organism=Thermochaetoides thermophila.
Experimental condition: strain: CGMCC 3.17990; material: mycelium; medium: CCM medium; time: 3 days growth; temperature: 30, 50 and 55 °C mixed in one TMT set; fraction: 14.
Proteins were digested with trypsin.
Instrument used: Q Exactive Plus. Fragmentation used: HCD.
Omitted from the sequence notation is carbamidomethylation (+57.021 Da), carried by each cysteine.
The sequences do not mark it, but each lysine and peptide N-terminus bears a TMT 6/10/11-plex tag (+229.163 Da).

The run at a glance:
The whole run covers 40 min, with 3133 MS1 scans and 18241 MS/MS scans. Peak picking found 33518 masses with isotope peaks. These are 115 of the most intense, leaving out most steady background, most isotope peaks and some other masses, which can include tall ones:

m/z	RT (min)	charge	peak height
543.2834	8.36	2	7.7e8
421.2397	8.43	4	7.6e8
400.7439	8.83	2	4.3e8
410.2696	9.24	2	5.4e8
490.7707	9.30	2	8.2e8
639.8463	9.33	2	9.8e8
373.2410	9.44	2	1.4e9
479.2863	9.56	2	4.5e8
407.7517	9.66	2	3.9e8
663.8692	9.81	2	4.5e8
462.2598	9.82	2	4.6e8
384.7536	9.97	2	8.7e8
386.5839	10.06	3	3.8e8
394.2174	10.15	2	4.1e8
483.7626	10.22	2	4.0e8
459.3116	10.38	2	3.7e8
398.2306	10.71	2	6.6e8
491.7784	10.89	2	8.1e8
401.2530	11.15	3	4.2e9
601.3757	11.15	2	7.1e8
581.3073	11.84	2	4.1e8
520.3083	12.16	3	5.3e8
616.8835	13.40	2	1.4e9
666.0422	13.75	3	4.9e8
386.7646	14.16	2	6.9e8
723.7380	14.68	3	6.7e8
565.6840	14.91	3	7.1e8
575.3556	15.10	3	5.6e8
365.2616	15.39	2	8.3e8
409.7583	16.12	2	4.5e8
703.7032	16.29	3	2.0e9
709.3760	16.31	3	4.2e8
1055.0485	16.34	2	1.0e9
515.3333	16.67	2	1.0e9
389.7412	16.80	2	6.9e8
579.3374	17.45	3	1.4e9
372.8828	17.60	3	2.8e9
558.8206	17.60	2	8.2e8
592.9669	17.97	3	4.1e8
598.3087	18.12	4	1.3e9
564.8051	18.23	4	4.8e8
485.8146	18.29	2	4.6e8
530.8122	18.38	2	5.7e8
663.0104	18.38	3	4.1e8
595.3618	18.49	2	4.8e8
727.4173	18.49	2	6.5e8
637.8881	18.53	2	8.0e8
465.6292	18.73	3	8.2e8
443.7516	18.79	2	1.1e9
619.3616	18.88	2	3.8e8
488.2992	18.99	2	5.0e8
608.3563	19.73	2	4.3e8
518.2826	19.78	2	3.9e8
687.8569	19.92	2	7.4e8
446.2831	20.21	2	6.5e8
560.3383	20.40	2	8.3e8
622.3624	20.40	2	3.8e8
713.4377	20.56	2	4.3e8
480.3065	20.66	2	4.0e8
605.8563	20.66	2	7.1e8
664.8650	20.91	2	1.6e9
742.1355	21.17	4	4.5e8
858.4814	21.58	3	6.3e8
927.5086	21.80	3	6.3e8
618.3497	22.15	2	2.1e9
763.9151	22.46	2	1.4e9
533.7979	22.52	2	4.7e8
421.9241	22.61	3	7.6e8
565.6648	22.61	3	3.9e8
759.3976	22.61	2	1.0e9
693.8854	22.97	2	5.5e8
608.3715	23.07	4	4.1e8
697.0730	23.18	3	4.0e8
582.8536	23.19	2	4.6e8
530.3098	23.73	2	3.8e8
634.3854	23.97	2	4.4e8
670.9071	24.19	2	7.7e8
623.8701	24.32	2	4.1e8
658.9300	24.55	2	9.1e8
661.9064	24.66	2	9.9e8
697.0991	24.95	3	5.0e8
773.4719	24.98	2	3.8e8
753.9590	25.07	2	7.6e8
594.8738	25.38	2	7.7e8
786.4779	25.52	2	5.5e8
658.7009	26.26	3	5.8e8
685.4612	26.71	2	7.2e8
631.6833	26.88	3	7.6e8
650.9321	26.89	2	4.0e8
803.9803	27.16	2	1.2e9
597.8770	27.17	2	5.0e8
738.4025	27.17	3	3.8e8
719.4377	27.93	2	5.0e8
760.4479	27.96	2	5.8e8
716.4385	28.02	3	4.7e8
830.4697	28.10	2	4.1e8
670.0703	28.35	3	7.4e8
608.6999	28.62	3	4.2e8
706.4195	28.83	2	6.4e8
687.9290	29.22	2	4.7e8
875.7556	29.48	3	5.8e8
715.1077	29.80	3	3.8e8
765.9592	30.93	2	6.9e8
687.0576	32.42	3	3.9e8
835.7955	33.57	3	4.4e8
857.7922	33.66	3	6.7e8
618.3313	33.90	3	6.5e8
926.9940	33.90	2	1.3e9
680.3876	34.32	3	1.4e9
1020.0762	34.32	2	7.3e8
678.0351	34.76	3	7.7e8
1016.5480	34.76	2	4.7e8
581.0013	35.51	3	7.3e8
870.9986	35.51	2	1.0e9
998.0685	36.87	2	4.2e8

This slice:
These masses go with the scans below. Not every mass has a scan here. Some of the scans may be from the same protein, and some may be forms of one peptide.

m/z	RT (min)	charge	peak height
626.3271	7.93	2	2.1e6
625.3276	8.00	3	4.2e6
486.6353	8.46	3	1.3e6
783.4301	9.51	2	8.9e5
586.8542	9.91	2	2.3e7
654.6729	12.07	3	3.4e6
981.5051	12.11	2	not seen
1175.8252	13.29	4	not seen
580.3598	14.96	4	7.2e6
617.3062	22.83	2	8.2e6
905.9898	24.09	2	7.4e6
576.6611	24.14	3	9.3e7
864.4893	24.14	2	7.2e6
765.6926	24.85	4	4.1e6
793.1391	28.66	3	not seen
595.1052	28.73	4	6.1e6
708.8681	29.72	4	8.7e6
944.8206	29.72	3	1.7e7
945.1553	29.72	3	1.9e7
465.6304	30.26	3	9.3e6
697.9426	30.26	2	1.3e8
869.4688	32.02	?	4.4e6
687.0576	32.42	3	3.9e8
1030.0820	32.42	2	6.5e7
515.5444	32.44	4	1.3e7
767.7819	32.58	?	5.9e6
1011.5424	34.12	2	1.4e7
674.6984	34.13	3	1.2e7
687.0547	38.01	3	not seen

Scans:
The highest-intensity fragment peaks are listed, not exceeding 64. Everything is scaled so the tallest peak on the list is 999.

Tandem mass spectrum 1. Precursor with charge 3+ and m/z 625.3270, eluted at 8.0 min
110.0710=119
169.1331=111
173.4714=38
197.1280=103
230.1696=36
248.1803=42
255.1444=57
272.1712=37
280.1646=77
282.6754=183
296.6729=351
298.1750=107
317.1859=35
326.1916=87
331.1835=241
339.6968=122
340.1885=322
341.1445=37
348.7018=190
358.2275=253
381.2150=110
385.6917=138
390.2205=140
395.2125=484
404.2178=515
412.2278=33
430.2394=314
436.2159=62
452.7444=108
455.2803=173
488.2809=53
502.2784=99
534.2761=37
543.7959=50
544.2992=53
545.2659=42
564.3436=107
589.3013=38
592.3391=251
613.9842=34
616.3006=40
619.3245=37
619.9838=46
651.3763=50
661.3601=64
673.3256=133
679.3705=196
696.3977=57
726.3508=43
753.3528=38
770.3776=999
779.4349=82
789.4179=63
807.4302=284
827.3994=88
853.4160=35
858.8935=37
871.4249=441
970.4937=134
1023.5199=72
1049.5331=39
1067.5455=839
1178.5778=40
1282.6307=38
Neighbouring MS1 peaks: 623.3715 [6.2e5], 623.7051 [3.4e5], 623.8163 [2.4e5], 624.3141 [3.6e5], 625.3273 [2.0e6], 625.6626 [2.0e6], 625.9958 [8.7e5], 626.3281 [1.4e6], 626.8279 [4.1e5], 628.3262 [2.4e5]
Annotation: y8 770.3776, y11 1067.5455, b6²⁺ 404.2178, b6-H2O²⁺ 395.2125, y9 871.4249, b4²⁺ 296.6729, b5²⁺ 340.1885, y4 430.2394, b6 807.4302, b2 358.2275, b4 592.3391, b5-H2O²⁺ 331.1835, b5 679.3705, b3 455.2803, y8²⁺ 385.6917, y10 970.4937, y7 673.3256, imm. H 110.0710, int PV-CO 169.1331, b7²⁺ 452.7444, int PVT 298.1750, a4 564.3436, int PV 197.1280, b8²⁺ 502.2784, a6 779.4349, int PVT-H2O 280.1646, b5-H2O 661.3601, b6-H2O 789.4179, y9²⁺ 436.2159, y2-NH3 255.1444, b9-H2O²⁺+i 544.2992, b9-H2O²⁺ 543.7959, a5 651.3763, y5 545.2659, y12-NH3 1178.5778, y6 616.3006, y11-H2O 1049.5331, y13 1282.6307, y8-NH3 753.3528, y12-H2O²⁺ 589.3013, prec-H2O³⁺ 619.3245, y11²⁺ 534.2761, y2 272.1712, int PGAD 341.1445, whole tag 230.1696, y9-H2O 853.4160, y4-H2O 412.2278
Potential peptides:
1. GAPHSQPVTPGADGTPR, 0.99
From: Putative spindle pole body component alp6 protein (CTHT_0063320, G0SED1, Chaetomium thermophilum)

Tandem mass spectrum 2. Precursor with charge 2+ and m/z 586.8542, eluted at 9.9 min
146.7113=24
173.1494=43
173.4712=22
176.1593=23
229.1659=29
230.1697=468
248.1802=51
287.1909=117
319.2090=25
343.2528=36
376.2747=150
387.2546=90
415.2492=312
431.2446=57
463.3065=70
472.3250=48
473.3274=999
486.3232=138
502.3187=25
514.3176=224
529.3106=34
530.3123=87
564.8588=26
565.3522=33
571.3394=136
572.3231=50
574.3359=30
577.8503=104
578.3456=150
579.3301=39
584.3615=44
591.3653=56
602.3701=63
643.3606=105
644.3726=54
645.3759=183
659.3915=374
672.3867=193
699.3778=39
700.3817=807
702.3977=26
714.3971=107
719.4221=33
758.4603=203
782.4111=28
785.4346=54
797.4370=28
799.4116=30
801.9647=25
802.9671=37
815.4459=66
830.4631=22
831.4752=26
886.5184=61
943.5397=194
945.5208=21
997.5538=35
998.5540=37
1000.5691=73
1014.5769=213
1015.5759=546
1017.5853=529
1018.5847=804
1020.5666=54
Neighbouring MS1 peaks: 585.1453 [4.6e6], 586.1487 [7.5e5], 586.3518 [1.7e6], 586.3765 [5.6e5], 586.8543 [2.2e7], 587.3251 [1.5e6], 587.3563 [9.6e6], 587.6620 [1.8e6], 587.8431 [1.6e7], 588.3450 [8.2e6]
Annotation: y2 473.3274, b5 700.3817, whole tag 230.1697, y4 659.3915, b2 415.2492, b3 514.3176, y5 758.4603, a5 672.3867, y1 376.2747, prec-NH3²⁺ 578.3456, a3 486.3232, b4 571.3394, b1 287.1909, prec-H2O²⁺ 577.8503, a2 387.2546, y3 602.3701, y6 886.5184, y3-H2O 584.3615, b6 797.4370
Potential peptides:
1. GQVGEPK, 0.99
From: Pyruvate carboxylase (CTHT_0073000, G0SHQ5, Chaetomium thermophilum)

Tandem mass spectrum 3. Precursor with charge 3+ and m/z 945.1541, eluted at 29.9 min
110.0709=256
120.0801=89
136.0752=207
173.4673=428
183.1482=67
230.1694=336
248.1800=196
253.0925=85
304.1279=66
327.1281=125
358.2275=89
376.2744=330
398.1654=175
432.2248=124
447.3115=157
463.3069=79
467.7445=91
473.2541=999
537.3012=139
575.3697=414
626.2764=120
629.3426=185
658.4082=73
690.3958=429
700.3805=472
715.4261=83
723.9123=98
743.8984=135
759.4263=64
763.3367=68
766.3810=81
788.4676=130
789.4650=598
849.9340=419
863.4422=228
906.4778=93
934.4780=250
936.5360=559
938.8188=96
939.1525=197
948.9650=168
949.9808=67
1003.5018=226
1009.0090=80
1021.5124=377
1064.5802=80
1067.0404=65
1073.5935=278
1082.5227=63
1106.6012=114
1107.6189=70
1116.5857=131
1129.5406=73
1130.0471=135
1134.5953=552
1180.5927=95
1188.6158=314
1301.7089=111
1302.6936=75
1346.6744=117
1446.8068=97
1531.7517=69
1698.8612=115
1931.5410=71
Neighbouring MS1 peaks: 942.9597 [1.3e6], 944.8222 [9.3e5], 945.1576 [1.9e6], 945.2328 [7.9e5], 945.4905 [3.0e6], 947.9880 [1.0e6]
Annotation: b3 473.2541, y5 789.4650, y6 936.5360, b10 1134.5953, b6 700.3805, y4 690.3958, y13²⁺ 849.9340, y3 575.3697, b9 1021.5124, whole tag 230.1694, y1 376.2744, y8 1188.6158, y7 1073.5935, imm. H 110.0709, b8 934.4780, b7 863.4422, b9-H2O 1003.5018, imm. Y 136.0752, prec-NH3³⁺ 939.1525, b5 629.3426, int PDNA 398.1654, b17²⁺ 948.9650, y2 447.3115, y7²⁺ 537.3012, y11²⁺ 743.8984, b20²⁺+i 1130.0471, b10-H2O 1116.5857, int PDN 327.1281, int PDNAID 626.2764, b12 1346.6744, y13 1698.8612, a10 1106.6012, y9 1301.7089, prec-H2O³⁺ 938.8188, y14²⁺ 906.4778, imm. F 120.0801, b2 358.2275, int DH 253.0925, b20²⁺ 1129.5406, b14 1531.7517, y17²⁺ 1067.0404
Potential peptides:
1. GAN(+0.98)GVAYASLPDNAIDHFVDQAK isolated at M+1, 0.90
From: Pyruvate carboxylase (CTHT_0073000, G0SHQ5, Chaetomium thermophilum)

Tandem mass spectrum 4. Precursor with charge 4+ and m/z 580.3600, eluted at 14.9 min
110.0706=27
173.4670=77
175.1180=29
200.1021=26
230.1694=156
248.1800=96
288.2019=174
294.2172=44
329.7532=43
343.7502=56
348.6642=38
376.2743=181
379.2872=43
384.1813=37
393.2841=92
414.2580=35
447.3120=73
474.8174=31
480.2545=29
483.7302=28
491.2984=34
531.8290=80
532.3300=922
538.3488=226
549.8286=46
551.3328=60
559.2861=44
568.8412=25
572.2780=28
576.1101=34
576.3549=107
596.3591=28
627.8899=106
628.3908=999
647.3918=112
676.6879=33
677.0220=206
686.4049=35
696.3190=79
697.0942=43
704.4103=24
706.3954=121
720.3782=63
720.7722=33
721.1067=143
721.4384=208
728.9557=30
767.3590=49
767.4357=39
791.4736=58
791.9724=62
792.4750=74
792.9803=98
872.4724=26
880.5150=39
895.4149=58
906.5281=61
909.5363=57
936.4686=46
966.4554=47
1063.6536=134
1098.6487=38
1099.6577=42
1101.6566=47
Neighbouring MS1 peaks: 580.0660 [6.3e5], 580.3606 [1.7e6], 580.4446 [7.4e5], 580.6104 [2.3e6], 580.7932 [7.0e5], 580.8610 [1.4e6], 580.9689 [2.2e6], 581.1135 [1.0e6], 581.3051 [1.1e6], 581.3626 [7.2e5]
Annotation: y7²⁺ 628.3908, b5²⁺ 532.3300, y1 376.2743, whole tag 230.1694, b5 1063.6536, b3²⁺ 393.2841, b2²⁺ 343.7502, b1²⁺ 294.2172, y9²⁺ 767.4357, y4-H2O 686.4049, y2 491.2984, b4²⁺ 474.8174, y4 704.4103
Potential peptides:
1. KVVYDPPKNVDK, 0.99
From: quinol--cytochrome-c reductase (CTHT_0059510, G0SES2, Chaetomium thermophilum)

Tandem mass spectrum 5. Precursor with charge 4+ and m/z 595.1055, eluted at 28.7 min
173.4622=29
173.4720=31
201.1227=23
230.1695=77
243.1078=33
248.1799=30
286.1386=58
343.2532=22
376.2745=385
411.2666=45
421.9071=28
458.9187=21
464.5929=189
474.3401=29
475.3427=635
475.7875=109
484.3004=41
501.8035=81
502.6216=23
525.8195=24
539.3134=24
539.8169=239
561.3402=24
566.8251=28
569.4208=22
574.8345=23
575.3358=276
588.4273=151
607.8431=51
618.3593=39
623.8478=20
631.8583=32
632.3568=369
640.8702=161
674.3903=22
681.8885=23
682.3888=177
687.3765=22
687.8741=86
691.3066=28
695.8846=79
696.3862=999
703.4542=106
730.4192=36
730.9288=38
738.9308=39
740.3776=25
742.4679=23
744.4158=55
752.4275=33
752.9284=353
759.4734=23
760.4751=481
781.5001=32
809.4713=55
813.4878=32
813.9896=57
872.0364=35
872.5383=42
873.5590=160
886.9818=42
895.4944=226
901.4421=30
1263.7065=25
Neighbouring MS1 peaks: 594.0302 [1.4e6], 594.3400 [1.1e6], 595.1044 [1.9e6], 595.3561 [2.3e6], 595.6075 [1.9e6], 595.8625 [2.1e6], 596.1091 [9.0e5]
Annotation: b8²⁺ 696.3862, y2 475.3427, y5 760.4751, y1 376.2745, b7²⁺ 632.3568, b9²⁺ 752.9284, b6²⁺ 575.3358, b5²⁺ 539.8169, b12²⁺ 895.4944, y6 873.5590, y3 588.4273, b4²⁺ 475.7875, y4 703.4542, b8-NH3²⁺ 687.8741, whole tag 230.1695, int LGD 286.1386, b10²⁺ 809.4713, b9-NH3²⁺ 744.4158, b3²⁺ 411.2666, b12-NH3²⁺ 886.9818, int NQ 243.1078, b6-NH3²⁺ 566.8251, b7 1263.7065, y5-H2O 742.4679, b8-H2O²⁺ 687.3765, b7-NH3²⁺ 623.8478
Potential peptides:
1. KAYEQANQLLGDIVK, 0.99
From: Pyruvate carboxylase (CTHT_0073000, G0SHQ5, Chaetomium thermophilum)

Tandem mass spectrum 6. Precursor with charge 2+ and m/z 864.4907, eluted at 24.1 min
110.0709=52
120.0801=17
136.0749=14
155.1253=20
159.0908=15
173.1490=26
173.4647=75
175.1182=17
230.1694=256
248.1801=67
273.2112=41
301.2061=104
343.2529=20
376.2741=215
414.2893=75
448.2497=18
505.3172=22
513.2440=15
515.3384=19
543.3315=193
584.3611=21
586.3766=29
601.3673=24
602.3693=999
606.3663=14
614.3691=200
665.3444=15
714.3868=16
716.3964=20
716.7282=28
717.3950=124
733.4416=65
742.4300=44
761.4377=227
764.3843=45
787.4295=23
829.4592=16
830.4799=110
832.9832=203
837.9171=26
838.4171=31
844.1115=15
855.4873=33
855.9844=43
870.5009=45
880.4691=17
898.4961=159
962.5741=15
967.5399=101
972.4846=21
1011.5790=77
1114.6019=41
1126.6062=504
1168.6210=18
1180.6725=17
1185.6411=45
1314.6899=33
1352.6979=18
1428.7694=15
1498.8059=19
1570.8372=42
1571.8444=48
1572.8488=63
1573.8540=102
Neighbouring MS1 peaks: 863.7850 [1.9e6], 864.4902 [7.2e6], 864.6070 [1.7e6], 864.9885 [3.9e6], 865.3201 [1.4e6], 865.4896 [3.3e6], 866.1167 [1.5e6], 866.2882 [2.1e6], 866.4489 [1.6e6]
Annotation: y3 602.3693, b8 1126.6062, whole tag 230.1694, b5 761.4377, y1 376.2741, b4 614.3691, b3 543.3315, b6 898.4961, y4 717.3950, y5 830.4799, b1 301.2061, y6 967.5399, b7 1011.5790, b2 414.2893, a5 733.4416, imm. H 110.0709, y8 1185.6411, a6 870.5009, prec-H2O²⁺+i 855.9844, y7 1114.6019, a1 273.2112, y9 1314.6899, prec-H2O²⁺ 855.4873, a4 586.3766, y2 505.3172, y3-H2O 584.3611, a3 515.3384, y8-NH3 1168.6210, b10 1352.6979, imm. F 120.0801, y10²⁺ 714.3868, int FHLD 513.2440
Potential peptides:
1. ALEAFHLDPEK, 0.99
From: Serine hydroxymethyltransferase (CTHT_0016310, G0S282, Chaetomium thermophilum)

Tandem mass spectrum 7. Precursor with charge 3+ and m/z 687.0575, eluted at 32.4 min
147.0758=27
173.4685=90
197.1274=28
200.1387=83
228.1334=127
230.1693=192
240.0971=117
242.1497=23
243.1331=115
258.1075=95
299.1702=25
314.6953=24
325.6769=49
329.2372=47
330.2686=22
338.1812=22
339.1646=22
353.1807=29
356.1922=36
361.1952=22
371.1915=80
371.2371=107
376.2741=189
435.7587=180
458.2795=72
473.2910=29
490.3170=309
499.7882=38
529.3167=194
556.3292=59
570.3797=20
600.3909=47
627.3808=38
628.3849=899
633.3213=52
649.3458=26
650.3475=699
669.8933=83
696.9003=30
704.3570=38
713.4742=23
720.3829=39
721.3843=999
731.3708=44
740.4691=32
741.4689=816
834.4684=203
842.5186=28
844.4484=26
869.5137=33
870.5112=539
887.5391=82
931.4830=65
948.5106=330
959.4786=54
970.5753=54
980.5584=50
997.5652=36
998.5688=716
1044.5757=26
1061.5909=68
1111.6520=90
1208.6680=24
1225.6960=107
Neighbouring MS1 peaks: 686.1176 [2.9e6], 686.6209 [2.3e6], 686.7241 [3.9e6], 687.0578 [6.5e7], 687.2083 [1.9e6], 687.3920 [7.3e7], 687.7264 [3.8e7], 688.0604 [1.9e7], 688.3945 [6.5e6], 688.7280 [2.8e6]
Annotation: y4 721.3843, b4 628.3849, b5 741.4689, b7 998.5688, y3 650.3475, b6 870.5112, y6 948.5106, y2 490.3170, y5 834.4684, b3 529.3167, whole tag 230.1693, y1 376.2741, int IN 228.1334, int EQ-H2O 240.0971, int LE 243.1331, b9 1225.6960, int EQ 258.1075, b8 1111.6520, int IN-CO 200.1387, int LEQ 371.1915, b2 458.2795, y7 1061.5909, y6-NH3 931.4830, a7 970.5753, y3-NH3 633.3213, b7-H2O 980.5584, y3²⁺ 325.6769, a4 600.3909, b1 329.2372, y4-NH3 704.3570, int QIN 356.1922, int LEQ-H2O 353.1807, y2-NH3 473.2910, a6 842.5186, y7-NH3 1044.5757, int NIA 299.1702, b9-NH3 1208.6680, a5 713.4742, int QI 242.1497, y4²⁺ 361.1952
Potential peptides:
1. VEAVLEQINIACNK, 0.99
From: Serine hydroxymethyltransferase (CTHT_0016310, G0S282, Chaetomium thermophilum)

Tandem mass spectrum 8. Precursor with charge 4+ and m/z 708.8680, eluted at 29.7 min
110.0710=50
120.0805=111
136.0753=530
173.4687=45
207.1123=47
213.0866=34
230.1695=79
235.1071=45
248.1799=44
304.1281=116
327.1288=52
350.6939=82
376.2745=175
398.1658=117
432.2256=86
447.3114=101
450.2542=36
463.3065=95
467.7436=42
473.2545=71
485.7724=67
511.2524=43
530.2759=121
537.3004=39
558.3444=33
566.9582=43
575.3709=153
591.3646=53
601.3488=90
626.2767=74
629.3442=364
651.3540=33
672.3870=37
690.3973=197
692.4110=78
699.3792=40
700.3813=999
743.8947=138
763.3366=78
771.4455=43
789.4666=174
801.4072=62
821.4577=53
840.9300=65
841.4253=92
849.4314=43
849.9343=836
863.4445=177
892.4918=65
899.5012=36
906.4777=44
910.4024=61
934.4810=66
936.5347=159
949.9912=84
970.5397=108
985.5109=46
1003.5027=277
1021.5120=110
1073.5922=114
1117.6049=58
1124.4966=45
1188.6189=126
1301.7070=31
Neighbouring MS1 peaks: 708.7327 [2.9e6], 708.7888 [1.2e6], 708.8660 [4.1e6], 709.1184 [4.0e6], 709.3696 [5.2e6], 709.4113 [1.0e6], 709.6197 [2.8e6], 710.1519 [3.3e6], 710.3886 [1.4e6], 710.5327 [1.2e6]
Annotation: b6 700.3813, y13²⁺ 849.9343, imm. Y 136.0753, b5 629.3442, b9-H2O 1003.5027, y4 690.3973, b7 863.4445, y1 376.2745, y5 789.4666, y6 936.5347, y3 575.3709, y11²⁺ 743.8947, y8 1188.6189, b4 530.2759, int PDNA 398.1658, y7 1073.5922, imm. F 120.0805, b9 1021.5120, y2 447.3114, y13-NH3²⁺ 841.4253, a5 601.3488, y15²⁺ 949.9912, whole tag 230.1695, int PDNAID 626.2767, b3 473.2545, b8 934.4810, y13-H2O²⁺ 840.9300, y12²⁺ 801.4072, int PDN 327.1288, imm. H 110.0710, int AY-CO 207.1123, y16²⁺ 985.5109, int AY 235.1071, y14²⁺ 906.4777, y22³⁺ 849.4314, y13³⁺ 566.9582, int PDNAI 511.2524, y7²⁺ 537.3004, y4-H2O 672.3870, int PD 213.0866, y3-NH3 558.3444, y9²⁺ 651.3540, y9 1301.7070
Potential peptides:
1. GAN(+0.98)GVAYASLPDNAIDHFVDQAK, 0.95
From: Pyruvate carboxylase (CTHT_0073000, G0SHQ5, Chaetomium thermophilum)

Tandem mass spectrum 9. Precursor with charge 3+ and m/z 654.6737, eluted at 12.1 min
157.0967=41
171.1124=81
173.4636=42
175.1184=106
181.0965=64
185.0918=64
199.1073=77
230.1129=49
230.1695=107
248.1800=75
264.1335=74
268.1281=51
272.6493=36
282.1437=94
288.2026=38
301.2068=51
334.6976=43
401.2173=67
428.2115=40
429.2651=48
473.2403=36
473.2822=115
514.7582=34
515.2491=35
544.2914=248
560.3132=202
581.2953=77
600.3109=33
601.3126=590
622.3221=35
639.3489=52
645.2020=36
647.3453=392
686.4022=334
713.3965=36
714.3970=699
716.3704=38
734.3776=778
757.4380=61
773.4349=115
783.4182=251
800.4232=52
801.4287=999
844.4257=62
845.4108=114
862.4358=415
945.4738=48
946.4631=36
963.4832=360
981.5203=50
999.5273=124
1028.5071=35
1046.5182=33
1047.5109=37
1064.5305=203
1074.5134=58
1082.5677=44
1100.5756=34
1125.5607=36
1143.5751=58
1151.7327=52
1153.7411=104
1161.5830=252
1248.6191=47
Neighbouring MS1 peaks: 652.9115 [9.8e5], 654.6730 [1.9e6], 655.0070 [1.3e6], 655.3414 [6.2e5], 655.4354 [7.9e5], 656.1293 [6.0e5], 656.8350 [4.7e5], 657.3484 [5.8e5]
Annotation: b6 801.4287, y7 734.3776, b5 714.3970, b4 601.3126, y8 862.4358, y6 647.3453, y9 963.4832, a5 686.4022, y11 1161.5830, b6-H2O 783.4182, b3 544.2914, y10 1064.5305, y5 560.3132, b8 999.5273, a6 773.4349, y4 473.2822, y8-NH3 845.4108, whole tag 230.1695, y1 175.1184, int GI 171.1124, int PT 199.1073, y11²⁺ 581.2953, int PT-H2O 181.0965, int SP 185.0918, y8-H2O 844.4257, y11-H2O 1143.5751, b1 301.2068, b8-H2O 981.5203, int TQ 230.1129, b2 429.2651, y9-H2O 945.4738, y12 1248.6191, b9-H2O 1082.5677, int SP-CO 157.0967, int PTTQ 428.2115, y2 288.2026, y7-H2O 716.3704, y10-NH3 1047.5109, y9-H2O²⁺ 473.2403, y9-NH3 946.4631, b9 1100.5756, y10-H2O 1046.5182
Potential peptides:
1. AQDGISPTTQSSSGQIR, 0.99
From: Putative Ap-1-like transcription factor (CTHT_0041340, G0SA83, Chaetomium thermophilum)

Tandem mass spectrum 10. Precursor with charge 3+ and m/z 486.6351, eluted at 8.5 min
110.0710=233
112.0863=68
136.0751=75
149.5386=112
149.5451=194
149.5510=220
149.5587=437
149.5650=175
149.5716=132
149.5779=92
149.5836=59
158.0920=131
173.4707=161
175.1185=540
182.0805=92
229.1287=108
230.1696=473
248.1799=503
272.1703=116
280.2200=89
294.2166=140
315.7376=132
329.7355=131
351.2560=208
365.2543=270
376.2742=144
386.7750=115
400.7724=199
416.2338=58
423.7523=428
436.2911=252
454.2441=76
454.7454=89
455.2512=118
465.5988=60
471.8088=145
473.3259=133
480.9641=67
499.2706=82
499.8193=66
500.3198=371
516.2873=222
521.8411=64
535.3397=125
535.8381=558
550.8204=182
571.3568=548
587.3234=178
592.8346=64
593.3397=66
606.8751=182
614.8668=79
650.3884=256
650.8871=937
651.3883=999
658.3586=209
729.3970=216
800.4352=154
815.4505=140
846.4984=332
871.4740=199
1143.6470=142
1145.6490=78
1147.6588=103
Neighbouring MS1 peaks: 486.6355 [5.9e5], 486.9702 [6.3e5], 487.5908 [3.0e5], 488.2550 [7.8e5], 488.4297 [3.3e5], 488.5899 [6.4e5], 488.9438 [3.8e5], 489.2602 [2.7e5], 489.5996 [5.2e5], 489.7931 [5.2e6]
Annotation: b8²⁺ 535.8381, b9²⁺ 571.3568, y1 175.1185, whole tag 230.1696, b7²⁺ 500.3198, b3²⁺ 365.2543, b5²⁺ 436.2911, y6 516.2873, y9 729.3970, y8 658.3586, b4²⁺ 400.7724, y11 871.4740, b10²⁺ 606.8751, y7 587.3234, y10 800.4352, b6²⁺ 471.8088, b1²⁺ 294.2166, y1-NH3 158.0920, b2²⁺ 329.7355, y2-NH3 229.1287, imm. R-NH3 112.0863, prec-NH3³⁺ 480.9641
Potential peptides:
1. KAAAAAGAAAAR, 0.99
From: Uncharacterized protein (CTHT_0038100, G0S8A2, Chaetomium thermophilum)

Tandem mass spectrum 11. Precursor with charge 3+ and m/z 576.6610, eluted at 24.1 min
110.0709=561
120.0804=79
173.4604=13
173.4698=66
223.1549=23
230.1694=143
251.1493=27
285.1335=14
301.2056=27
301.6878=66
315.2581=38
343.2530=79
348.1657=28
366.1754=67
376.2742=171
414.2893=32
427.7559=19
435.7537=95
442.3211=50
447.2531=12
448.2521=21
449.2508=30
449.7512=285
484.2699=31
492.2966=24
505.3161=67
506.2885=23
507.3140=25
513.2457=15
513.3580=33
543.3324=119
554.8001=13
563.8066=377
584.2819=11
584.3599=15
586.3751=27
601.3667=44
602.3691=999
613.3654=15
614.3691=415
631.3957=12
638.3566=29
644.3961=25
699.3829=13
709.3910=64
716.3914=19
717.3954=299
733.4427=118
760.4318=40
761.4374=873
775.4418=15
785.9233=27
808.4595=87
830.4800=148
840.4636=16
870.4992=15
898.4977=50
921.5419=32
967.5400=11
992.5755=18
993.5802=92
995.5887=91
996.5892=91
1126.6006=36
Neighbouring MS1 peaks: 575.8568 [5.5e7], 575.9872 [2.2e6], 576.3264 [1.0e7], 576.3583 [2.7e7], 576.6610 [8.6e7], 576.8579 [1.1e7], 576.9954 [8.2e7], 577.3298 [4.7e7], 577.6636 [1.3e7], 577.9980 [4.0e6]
The same neutral mass as scan 6, in a different charge state and at about the same time. Recurring here: that scan's b6, b8, y1, y2, y3, y4, y5 and y6.
Annotation: y3 602.3691, b5 761.4374, imm. H 110.0709, b4 614.3691, b8²⁺ 563.8066, y4 717.3954, b6²⁺ 449.7512, y1 376.2742, y5 830.4800, whole tag 230.1694, b3 543.3324, a5 733.4427, imm. F 120.0804, int HLD 366.1754, y2 505.3161, y3²⁺ 301.6878, b6 898.4977, b8 1126.6006, b2 414.2893, y6²⁺ 484.2699, a4 586.3751, int HL 251.1493, b1 301.2056, int HL-CO 223.1549, b7²⁺ 506.2885, y3-H2O 584.3599, int FHLD 513.2457, a6 870.4992, int FH 285.1335, b8-H2O²⁺ 554.8001, y4-H2O 699.3829, y6 967.5400
Potential peptides:
1. ALEAFHLDPEK, 0.99
From: Serine hydroxymethyltransferase (CTHT_0016310, G0S282, Chaetomium thermophilum)

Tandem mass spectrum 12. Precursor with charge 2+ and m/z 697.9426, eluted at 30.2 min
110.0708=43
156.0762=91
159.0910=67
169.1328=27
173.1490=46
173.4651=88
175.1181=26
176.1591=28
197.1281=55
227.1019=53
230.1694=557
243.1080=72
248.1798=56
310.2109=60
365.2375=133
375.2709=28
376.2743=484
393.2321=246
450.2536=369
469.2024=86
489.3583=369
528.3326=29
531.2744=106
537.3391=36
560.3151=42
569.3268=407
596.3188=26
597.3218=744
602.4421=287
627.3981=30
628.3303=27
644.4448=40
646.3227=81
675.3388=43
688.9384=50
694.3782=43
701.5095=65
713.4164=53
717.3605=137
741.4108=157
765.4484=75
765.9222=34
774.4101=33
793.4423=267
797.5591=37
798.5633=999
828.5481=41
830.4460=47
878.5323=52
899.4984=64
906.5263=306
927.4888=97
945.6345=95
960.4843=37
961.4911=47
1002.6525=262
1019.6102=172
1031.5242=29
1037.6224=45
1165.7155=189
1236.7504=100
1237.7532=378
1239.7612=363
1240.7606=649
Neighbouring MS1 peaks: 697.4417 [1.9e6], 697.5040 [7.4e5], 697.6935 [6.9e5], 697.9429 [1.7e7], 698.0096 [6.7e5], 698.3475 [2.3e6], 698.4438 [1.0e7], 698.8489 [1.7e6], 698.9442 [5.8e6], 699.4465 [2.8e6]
Annotation: y5 798.5633, b3 597.3218, whole tag 230.1694, y1 376.2743, a3 569.3268, b2 450.2536, y2 489.3583, b6 906.5263, y3 602.4421, b5 793.4423, y7 1002.6525, b1 393.2321, b7 1019.6102, a1 365.2375, y6 945.6345, a5 765.4484, y4 701.5095, int PVI 310.2109, int PV 197.1281, a6 878.5323, prec-H2O²⁺ 688.9384, b4 694.3782, int PV-CO 169.1328
Potential peptides:
1. YGFPVIIK, 0.99
From: Pyruvate carboxylase (CTHT_0073000, G0SHQ5, Chaetomium thermophilum)

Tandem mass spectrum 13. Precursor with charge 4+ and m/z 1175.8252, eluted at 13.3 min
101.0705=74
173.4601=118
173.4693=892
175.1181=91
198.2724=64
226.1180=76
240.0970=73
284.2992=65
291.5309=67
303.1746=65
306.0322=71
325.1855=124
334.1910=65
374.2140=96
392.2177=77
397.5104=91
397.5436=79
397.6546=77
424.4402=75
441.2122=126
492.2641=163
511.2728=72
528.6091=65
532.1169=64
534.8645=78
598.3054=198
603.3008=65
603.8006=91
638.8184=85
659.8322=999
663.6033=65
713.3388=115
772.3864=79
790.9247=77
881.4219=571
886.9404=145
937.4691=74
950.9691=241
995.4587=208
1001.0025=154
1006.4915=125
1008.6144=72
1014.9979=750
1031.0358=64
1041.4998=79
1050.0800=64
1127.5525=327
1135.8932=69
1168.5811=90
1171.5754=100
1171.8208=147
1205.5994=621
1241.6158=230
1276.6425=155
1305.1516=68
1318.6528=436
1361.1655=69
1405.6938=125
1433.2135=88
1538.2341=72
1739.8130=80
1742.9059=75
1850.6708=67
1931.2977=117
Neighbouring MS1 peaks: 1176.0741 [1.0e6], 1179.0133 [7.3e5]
Annotation: b10²⁺ 659.8322, b16²⁺ 1014.9979, y11 1205.5994, y8 881.4219, b10 1318.6528, b18²⁺ 1127.5525, b15²⁺ 950.9691, y9 995.4587, y5 598.3054, b2 492.2641, y12 1276.6425, b14²⁺ 886.9404, y8²⁺ 441.2122, b16-NH3²⁺ 1006.4915, int PQV 325.1855, y6 713.3388, y3 374.2140, y11²⁺+i 603.8006, y1 175.1181, b19-NH3²⁺ 1168.5811, b23²⁺ 1433.2135, y12²⁺ 638.8184, y31-H2O²⁺ 1739.8130, b12²⁺ 772.3864, int PQ 226.1180, imm. Q 101.0705, y4 511.2728, b21²⁺ 1305.1516, y2 303.1746, y11²⁺ 603.3008
Potential peptides:
1. FDTSAQRPADPQTQQQPQVQQQQSNTQQAPLNPADSHAQR isolated at M+1, 0.80
From: Uncharacterized protein (CTHT_0038100, G0S8A2, Chaetomium thermophilum), if the peptide is right

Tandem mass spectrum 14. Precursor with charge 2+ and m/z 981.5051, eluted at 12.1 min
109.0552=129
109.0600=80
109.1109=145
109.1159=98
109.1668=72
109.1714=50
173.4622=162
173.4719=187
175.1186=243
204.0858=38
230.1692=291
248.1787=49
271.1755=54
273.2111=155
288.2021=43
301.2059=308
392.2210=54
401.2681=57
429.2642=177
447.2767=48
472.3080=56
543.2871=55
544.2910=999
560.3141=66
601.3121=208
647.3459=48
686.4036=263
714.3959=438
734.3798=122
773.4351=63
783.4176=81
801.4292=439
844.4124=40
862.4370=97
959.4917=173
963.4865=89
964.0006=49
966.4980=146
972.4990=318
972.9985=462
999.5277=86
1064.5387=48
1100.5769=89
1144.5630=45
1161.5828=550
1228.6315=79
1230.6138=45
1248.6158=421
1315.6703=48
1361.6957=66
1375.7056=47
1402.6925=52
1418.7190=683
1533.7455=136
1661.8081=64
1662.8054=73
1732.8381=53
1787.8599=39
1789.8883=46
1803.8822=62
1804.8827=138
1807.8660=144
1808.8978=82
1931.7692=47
Same neutral mass as scan 9, at another charge and at about the same time. Recurring here: scan 9's y5, y6, y7, y8, y9, y10, y11 and y12.
Annotation: b3 544.2910, y14 1418.7190, y11 1161.5828, prec-NH3²⁺ 972.9985, b6 801.4292, b5 714.3959, y12 1248.6158, prec-H2O²⁺ 972.4990, b1 301.2059, whole tag 230.1692, a5 686.4036, y1 175.1186, b4 601.3121, b2 429.2642, a1 273.2111, y15 1533.7455, y7 734.3798, y8 862.4370, y9 963.4865, b9 1100.5769, b8 999.5277, b6-H2O 783.4176, b10 1228.6315, y16+i 1662.8054, y5 560.3141, y13 1361.6957, y16 1661.8081, a6 773.4351, a2 401.2681, y5-NH3 543.2871, y2-NH3 271.1755, b12 1402.6925, b11 1315.6703, y6 647.3459, y10 1064.5387, y12-H2O 1230.6138, y11-NH3 1144.5630, y2 288.2021
Potential peptides:
1. AQDGISPTTQSSSGQIR, 0.99
From: Putative Ap-1-like transcription factor (CTHT_0041340, G0SA83, Chaetomium thermophilum)

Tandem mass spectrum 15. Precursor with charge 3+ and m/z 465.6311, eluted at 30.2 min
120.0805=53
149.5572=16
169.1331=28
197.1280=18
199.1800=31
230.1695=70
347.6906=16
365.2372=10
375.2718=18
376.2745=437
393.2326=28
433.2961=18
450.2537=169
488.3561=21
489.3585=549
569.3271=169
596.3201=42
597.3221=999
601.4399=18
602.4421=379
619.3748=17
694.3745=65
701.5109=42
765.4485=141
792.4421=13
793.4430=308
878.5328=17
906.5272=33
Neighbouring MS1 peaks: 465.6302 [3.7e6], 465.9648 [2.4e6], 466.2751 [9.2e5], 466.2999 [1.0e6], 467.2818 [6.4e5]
Same neutral mass as scan 12, in a different charge state and at about the same time. Shared peaks include scan 12's b3, b4, b5, b6, y1, y2, y3 and y4.
Annotation: b3 597.3221, y2 489.3585, y1 376.2745, y3 602.4421, b5 793.4430, b2 450.2537, a3 569.3271, a5 765.4485, whole tag 230.1695, b4 694.3745, imm. F 120.0805, y4 701.5109, b6 906.5272, int PV-CO 169.1331, b1 393.2326, int PV 197.1280, a6 878.5328, a1 365.2372
Potential peptides:
1. YGFPVIIK, 0.99
From: Pyruvate carboxylase (CTHT_0073000, G0SHQ5, Chaetomium thermophilum)

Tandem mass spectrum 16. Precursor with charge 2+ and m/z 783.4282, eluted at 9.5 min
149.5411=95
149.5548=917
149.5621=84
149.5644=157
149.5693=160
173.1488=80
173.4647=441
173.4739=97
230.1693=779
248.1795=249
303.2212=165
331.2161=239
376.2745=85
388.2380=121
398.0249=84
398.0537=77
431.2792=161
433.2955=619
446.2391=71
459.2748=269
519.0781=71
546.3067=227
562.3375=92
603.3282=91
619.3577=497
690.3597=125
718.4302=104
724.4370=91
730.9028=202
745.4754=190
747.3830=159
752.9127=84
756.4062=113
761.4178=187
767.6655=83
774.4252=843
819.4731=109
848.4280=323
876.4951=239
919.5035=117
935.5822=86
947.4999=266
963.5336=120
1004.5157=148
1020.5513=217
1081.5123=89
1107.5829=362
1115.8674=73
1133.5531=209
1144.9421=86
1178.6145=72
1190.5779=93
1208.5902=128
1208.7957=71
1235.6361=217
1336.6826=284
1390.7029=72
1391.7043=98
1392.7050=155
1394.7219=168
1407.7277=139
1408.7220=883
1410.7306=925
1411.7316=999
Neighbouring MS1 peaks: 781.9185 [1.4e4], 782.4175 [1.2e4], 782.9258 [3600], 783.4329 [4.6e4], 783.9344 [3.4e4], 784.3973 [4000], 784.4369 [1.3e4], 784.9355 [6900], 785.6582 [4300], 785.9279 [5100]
Annotation: prec-H2O²⁺ 774.4252, whole tag 230.1693, y2 433.2955, y4 619.3577, y10 1107.5829, b8 848.4280, b3 459.2748, b9 947.4999, y7 876.4951, b1 331.2161, b4 546.3067, y9 1020.5513, y12 1235.6361, b11 1133.5531, a1 303.2212, a3 431.2792, b7 747.3830, b10 1004.5157, b6 690.3597, b2 388.2380, y8 963.5336, a9 919.5035, y6 819.4731, y5 718.4302, b12 1190.5779, y3 562.3375, b5 603.3282, y1 376.2745, y11 1178.6145
Potential peptides:
1. TGASGSGTVGEGK, 0.99
From: Putative spindle pole body component alp6 protein (CTHT_0063320, G0SED1, Chaetomium thermophilum)

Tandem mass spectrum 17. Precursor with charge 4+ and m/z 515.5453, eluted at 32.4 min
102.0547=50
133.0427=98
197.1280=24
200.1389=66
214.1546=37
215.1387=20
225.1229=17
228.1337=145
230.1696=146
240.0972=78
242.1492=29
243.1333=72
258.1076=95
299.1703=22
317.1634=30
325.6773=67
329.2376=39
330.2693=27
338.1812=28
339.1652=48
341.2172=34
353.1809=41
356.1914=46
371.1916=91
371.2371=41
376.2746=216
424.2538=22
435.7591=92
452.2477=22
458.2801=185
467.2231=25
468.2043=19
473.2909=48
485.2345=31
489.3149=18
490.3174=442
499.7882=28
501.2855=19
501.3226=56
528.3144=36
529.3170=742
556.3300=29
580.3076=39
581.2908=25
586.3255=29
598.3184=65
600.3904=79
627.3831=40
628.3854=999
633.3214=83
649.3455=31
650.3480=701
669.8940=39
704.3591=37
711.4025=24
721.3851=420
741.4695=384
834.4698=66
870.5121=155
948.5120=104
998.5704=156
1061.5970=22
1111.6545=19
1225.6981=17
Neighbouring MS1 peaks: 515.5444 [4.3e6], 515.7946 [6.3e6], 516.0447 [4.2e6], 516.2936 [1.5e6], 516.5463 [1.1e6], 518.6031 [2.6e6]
Same neutral mass as scan 7, at another charge and at about the same time. The peaks in common include scan 7's y1, y2, y3, y3²⁺, y4, y5, y6 and y7.
Annotation: b4 628.3854, b3 529.3170, y3 650.3480, y2 490.3174, y4 721.3851, b5 741.4695, y1 376.2746, b2 458.2801, b7 998.5704, b6 870.5121, whole tag 230.1696, int IN 228.1337, y6 948.5120, imm. C(cam) 133.0427, int EQ 258.1076, int LEQ 371.1916, y3-NH3 633.3214, a4 600.3904, int EQ-H2O 240.0972, int LE 243.1333, y3²⁺ 325.6773, int IN-CO 200.1389, y5 834.4698, a3 501.3226, imm. E 102.0547, y2-NH3 473.2909, int QIN 356.1914, int LEQ-H2O 353.1809, b1 329.2376, int QI-CO 214.1546, y4-NH3 704.3591, int INI 341.2172, int EQIN 485.2345, y3-NH3²⁺ 317.1634, int QI 242.1492, int NIA 299.1703, y7 1061.5970, int LE-CO 215.1387, b8 1111.6545, int LE-H2O 225.1229, b9 1225.6981
Potential peptides:
1. VEAVLEQINIACNK, 0.99
From: Serine hydroxymethyltransferase (CTHT_0016310, G0S282, Chaetomium thermophilum)

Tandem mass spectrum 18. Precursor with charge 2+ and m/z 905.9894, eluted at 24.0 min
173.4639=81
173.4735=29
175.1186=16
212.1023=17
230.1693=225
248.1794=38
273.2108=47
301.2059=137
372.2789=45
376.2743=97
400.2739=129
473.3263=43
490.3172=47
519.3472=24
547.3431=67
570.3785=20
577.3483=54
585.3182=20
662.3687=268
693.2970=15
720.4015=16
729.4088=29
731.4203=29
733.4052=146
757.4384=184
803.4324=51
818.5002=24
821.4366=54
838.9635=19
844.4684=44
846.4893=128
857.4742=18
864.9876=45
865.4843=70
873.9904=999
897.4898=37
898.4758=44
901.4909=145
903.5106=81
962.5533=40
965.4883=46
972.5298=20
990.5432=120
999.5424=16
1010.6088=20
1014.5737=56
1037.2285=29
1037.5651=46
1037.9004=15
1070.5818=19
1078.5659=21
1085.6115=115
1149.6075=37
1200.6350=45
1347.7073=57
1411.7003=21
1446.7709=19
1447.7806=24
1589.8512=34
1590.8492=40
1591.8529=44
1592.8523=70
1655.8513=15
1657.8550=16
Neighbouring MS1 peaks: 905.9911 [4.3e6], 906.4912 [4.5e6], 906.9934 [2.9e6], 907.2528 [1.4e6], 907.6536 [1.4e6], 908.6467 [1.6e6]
Annotation: prec-CH4SO²⁺ 873.9904, b4 662.3687, whole tag 230.1693, y5-CH4SO 757.4384, b5 733.4052, y7-CH4SO 901.4909, b1 301.2059, b2 400.2739, b6 846.4893, b8 990.5432, y9-CH4SO 1085.6115, y1 376.2743, b7 903.5106, b3 547.3431, y11-CH4SO 1347.7073, y8-CH4SO 1014.5737, y3 577.3483, y5 821.4366, y5-H2O 803.4324, a1 273.2108, y2 490.3172, y7 965.4883, y10-CH4SO 1200.6350, a2 372.2789, y6-CH4SO 844.4684, a8 962.5533, y9 1149.6075, y12-CH4SO+i 1447.7806, a3 519.3472, y11 1411.7003, y8 1078.5659, b8-H2O 972.5298, y12-CH4SO 1446.7709
Potential peptides:
1. AVFDALGSPM(+15.99)SNK, 0.99
From: Serine hydroxymethyltransferase (CTHT_0016310, G0S282, Chaetomium thermophilum)

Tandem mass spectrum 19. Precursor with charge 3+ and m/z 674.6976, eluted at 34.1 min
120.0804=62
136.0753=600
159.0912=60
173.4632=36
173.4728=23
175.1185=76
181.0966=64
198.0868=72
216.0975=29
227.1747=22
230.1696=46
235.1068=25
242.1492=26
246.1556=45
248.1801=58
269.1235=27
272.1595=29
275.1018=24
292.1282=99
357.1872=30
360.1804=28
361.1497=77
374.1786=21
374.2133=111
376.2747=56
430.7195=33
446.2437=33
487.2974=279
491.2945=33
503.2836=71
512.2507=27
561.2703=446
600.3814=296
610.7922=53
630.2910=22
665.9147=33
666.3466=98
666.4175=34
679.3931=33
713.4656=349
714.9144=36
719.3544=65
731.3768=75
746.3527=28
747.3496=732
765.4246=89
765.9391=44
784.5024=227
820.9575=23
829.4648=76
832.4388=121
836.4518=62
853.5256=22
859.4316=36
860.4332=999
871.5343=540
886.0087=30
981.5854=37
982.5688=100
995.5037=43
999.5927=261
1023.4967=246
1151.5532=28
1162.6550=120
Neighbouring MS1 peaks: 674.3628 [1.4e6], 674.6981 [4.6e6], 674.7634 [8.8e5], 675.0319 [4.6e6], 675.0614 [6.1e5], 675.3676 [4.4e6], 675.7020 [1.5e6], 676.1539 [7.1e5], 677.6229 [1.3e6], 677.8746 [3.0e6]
Annotation: b5 860.4332, b4 747.3496, imm. Y 136.0753, y8 871.5343, b3 561.2703, y6 713.4656, y5 600.3814, y4 487.2974, y9 999.5927, b6 1023.4967, y7 784.5024, a5 832.4388, y10 1162.6550, y3 374.2133, y9-NH3 982.5688, int YQ 292.1282, y1 175.1185, int QS-H2O 198.0868, a4 719.3544, imm. W 159.0912, whole tag 230.1696, y2 246.1556, a6 995.5037, y9-H2O 981.5854, b2 446.2437, y9-H2O²⁺ 491.2945, y3-NH3 357.1872, int QS 216.0975, int SAL 272.1595, b7 1151.5532, int LQ 242.1492, int LL 227.1747, y8-H2O 853.5256
Potential peptides:
1. SEDWLYQSALLLQAR, 0.99
From: SRP9 domain-containing protein (CTHT_0071070, G0SFJ6, Chaetomium thermophilum)

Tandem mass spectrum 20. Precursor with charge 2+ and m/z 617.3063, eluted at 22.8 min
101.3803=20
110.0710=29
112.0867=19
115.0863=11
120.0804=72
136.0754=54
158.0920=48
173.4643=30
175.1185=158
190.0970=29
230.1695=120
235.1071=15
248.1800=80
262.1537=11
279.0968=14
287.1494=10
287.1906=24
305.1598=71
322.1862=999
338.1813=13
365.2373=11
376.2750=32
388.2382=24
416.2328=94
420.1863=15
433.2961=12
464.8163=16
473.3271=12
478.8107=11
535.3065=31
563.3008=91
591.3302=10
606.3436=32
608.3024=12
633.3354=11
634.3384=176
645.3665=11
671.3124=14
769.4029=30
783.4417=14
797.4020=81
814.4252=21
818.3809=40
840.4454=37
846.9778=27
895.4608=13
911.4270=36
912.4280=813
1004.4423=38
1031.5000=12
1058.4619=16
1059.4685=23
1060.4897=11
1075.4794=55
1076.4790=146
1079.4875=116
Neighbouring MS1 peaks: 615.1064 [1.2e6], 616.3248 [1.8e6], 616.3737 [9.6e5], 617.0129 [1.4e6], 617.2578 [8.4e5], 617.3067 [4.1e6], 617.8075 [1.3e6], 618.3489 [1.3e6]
Annotation: y2 322.1862, b6 912.4280, b4 634.3384, y1 175.1185, whole tag 230.1695, b2 416.2328, b3 563.3008, b5 797.4020, imm. F 120.0804, y2-NH3 305.1598, imm. Y 136.0754, y1-NH3 158.0920, y6 818.3809, a4 606.3436, a3 535.3065, a5 769.4029, a2 388.2382, b1 287.1906, imm. R-NH3 112.0867, int AY 235.1071, y3-NH3 420.1863, y5 671.3124, int YD 279.0968, prec-H2O²⁺ 608.3024
Potential peptides:
1. GEFAYDFR, 0.99
From: Protein YIP (CTHT_0029780, G0S8G3, Chaetomium thermophilum)

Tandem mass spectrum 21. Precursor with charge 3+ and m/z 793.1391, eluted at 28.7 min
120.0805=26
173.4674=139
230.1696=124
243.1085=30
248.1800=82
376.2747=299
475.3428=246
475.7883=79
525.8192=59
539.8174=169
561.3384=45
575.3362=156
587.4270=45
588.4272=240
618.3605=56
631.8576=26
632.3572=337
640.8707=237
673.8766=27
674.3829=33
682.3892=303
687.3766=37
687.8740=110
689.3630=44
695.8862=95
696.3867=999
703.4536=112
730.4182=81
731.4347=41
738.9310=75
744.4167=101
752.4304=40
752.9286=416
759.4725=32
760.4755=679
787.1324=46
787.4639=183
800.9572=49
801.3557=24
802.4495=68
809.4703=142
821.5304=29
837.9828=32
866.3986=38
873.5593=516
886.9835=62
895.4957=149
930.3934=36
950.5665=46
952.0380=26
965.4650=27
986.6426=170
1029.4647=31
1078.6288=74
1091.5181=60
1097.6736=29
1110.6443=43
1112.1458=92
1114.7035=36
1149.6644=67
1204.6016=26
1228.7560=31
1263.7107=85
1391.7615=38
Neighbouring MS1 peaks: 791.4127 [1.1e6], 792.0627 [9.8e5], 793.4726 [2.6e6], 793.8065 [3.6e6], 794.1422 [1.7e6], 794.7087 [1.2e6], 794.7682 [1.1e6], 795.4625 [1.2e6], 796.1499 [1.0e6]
The same neutral mass as scan 5, at another charge and at about the same time. Shared peaks include scan 5's b10²⁺, b12²⁺, y1, y2, y3, y4, y5 and y6.
Annotation: b8²⁺ 696.3867, y5 760.4755, y6 873.5593, b9²⁺ 752.9286, b7²⁺ 632.3572, y1 376.2747, y2 475.3428, y3 588.4272, prec-NH3³⁺ 787.4639, y7 986.6426, b5²⁺ 539.8174, b6²⁺ 575.3362, b12²⁺ 895.4957, b10²⁺ 809.4703, whole tag 230.1696, y4 703.4536, b8-NH3²⁺ 687.8740, b9-NH3²⁺ 744.4167, b7 1263.7107, b4²⁺ 475.7883, b5 1078.6288, b6 1149.6644, b12-NH3²⁺ 886.9835, b10-NH3²⁺ 800.9572, prec-H2O³⁺ 787.1324, b4 950.5665, b1 587.4270, b8 1391.7615, b8-H2O²⁺ 687.3766, y8 1114.7035, b11²⁺ 837.9828, int NQ 243.1085, y8-NH3 1097.6736, b3 821.5304, b13²⁺ 952.0380
Potential peptides:
1. KAYEQANQLLGDIVK, 0.99
From: Pyruvate carboxylase (CTHT_0073000, G0SHQ5, Chaetomium thermophilum)

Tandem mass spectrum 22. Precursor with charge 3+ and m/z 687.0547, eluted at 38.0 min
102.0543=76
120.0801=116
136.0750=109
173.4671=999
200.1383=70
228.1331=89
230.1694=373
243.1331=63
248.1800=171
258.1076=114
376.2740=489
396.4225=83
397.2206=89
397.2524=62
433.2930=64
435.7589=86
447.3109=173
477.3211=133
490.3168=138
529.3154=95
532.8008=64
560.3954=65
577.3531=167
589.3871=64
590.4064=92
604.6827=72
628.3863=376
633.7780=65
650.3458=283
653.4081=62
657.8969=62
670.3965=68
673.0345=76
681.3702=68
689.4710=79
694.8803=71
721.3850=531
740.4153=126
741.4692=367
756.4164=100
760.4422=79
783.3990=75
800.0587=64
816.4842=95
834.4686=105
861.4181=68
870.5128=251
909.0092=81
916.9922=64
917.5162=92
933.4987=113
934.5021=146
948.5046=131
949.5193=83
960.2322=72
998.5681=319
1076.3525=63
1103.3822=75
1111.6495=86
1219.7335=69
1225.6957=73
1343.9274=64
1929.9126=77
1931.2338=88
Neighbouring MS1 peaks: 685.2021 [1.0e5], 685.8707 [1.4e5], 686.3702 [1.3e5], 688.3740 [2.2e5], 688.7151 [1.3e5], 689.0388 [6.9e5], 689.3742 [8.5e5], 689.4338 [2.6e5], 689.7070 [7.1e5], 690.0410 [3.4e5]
The same precursor as scan 7, but 6 min later. Shared peaks include that scan's b8, b9, y1, y2, y3, y4, y5 and y6.
Annotation: y4 721.3850, y1 376.2740, b4 628.3863, whole tag 230.1694, b5 741.4692, b7 998.5681, y3 650.3458, b6 870.5128, y2 490.3168, y6 948.5046, y5 834.4686, b3 529.3154, b8 1111.6495, imm. E 102.0543, b9 1225.6957
Potential peptides:
1. VEAVLEQINIACNK, 0.99
From: Serine hydroxymethyltransferase (CTHT_0016310, G0S282, Chaetomium thermophilum)

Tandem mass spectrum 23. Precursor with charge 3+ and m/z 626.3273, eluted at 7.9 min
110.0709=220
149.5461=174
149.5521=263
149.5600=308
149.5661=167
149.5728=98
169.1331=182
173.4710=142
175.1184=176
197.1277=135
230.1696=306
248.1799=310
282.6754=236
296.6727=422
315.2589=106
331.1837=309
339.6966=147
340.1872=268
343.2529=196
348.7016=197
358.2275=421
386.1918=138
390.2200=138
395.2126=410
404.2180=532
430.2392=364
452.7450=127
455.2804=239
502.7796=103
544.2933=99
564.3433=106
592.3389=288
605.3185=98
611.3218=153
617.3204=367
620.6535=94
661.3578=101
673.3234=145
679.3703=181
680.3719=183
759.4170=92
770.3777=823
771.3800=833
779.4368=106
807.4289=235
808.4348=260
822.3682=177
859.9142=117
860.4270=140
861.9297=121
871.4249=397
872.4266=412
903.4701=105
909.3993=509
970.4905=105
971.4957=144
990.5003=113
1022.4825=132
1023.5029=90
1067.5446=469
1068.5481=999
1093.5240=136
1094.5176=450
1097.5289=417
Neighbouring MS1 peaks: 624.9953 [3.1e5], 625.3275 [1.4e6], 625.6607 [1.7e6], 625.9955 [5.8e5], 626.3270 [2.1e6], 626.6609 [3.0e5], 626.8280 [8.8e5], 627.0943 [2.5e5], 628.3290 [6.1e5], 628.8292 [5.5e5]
Annotation: y11+i 1068.5481, y8+i 771.3800, y8 770.3777, b6²⁺ 404.2180, y11 1067.5446, b4²⁺ 296.6727, b2 358.2275, y9+i 872.4266, b6-H2O²⁺ 395.2126, y9 871.4249, y4 430.2392, b5-H2O²⁺ 331.1837, whole tag 230.1696, b4 592.3389, b5²⁺ 340.1872, b6+i 808.4348, b3 455.2804, b6 807.4289, imm. H 110.0709, b5+i 680.3719, b5 679.3703, y1 175.1184, y7 673.3234, y10+i 971.4957, b7²⁺ 452.7450, a4 564.3433, a6 779.4368, y10 970.4905, b5-H2O 661.3578, b9-NH3²⁺ 544.2933
Potential peptides:
1. GAPHSQPVTPGADGTPR isolated at M+3, 0.99
From: Putative spindle pole body component alp6 protein (CTHT_0063320, G0SED1, Chaetomium thermophilum)

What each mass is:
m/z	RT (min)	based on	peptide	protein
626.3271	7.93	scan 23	GAPHSQPVTPGADGTPR isolated at M+3	Putative spindle pole body component alp6 protein (G0SED1)
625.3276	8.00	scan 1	GAPHSQPVTPGADGTPR	Putative spindle pole body component alp6 protein (G0SED1)
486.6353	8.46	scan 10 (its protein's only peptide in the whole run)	KAAAAAGAAAAR	Uncharacterized protein (G0S8A2) (rests on one peptide)
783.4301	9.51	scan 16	TGASGSGTVGEGK	Putative spindle pole body component alp6 protein (G0SED1)
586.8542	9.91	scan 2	GQVGEPK	Pyruvate carboxylase (G0SHQ5)
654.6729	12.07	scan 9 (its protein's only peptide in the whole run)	AQDGISPTTQSSSGQIR	Putative Ap-1-like transcription factor (G0SA83) (rests on one peptide)
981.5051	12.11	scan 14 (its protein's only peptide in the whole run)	AQDGISPTTQSSSGQIR	Putative Ap-1-like transcription factor (G0SA83) (rests on one peptide)
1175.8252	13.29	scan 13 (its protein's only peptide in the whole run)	FDTSAQRPADPQTQQQPQVQQQQSNTQQAPLNPADSHAQR isolated at M+1 (uncertain)	Uncharacterized protein (G0S8A2), if the peptide is right (rests on one peptide)
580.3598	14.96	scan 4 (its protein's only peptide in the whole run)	KVVYDPPKNVDK	quinol--cytochrome-c reductase (G0SES2) (rests on one peptide)
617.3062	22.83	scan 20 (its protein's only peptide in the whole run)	GEFAYDFR	Protein YIP (G0S8G3) (rests on one peptide)
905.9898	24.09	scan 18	AVFDALGSPM(+15.99)SNK	Serine hydroxymethyltransferase (G0S282)
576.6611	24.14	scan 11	ALEAFHLDPEK	Serine hydroxymethyltransferase (G0S282)
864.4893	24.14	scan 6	ALEAFHLDPEK	Serine hydroxymethyltransferase (G0S282)
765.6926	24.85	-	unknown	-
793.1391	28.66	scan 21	KAYEQANQLLGDIVK	Pyruvate carboxylase (G0SHQ5)
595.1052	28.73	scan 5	KAYEQANQLLGDIVK	Pyruvate carboxylase (G0SHQ5)
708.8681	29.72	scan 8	GAN(+0.98)GVAYASLPDNAIDHFVDQAK	Pyruvate carboxylase (G0SHQ5)
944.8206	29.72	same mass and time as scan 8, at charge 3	GAN(+0.98)GVAYASLPDNAIDHFVDQAK	Pyruvate carboxylase (G0SHQ5)
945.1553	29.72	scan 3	GAN(+0.98)GVAYASLPDNAIDHFVDQAK isolated at M+1	Pyruvate carboxylase (G0SHQ5)
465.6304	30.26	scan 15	YGFPVIIK	Pyruvate carboxylase (G0SHQ5)
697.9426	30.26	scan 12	YGFPVIIK	Pyruvate carboxylase (G0SHQ5)
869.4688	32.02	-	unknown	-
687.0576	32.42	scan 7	VEAVLEQINIACNK	Serine hydroxymethyltransferase (G0S282)
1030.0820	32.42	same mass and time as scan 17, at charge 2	VEAVLEQINIACNK	Serine hydroxymethyltransferase (G0S282)
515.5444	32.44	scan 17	VEAVLEQINIACNK	Serine hydroxymethyltransferase (G0S282)
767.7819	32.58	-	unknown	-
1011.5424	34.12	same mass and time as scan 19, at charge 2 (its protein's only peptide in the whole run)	SEDWLYQSALLLQAR	SRP9 domain-containing protein (G0SFJ6) (rests on one peptide)
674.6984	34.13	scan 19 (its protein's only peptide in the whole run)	SEDWLYQSALLLQAR	SRP9 domain-containing protein (G0SFJ6) (rests on one peptide)
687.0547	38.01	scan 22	VEAVLEQINIACNK	Serine hydroxymethyltransferase (G0S282)

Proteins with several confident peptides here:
- Scans 1, 16 and 23: 2 peptides of Putative spindle pole body component alp6 protein (CTHT_0063320, G0SED1, Chaetomium thermophilum). These scans cover residues 162-178 and 968-980 of its 1323 residues.
- Scans 2, 3, 5, 8, 12, 15 and 21: 4 peptides of Pyruvate carboxylase (CTHT_0073000, G0SHQ5, Chaetomium thermophilum). These scans cover residues 190-197, 519-525, 657-679 and 901-915 of its 1192 residues.
- Scans 6, 7, 11, 17, 18 and 22: 3 peptides of Serine hydroxymethyltransferase (CTHT_0016310, G0S282, Chaetomium thermophilum). These scans cover residues 59-71, 99-109 and 372-385 of its 487 residues.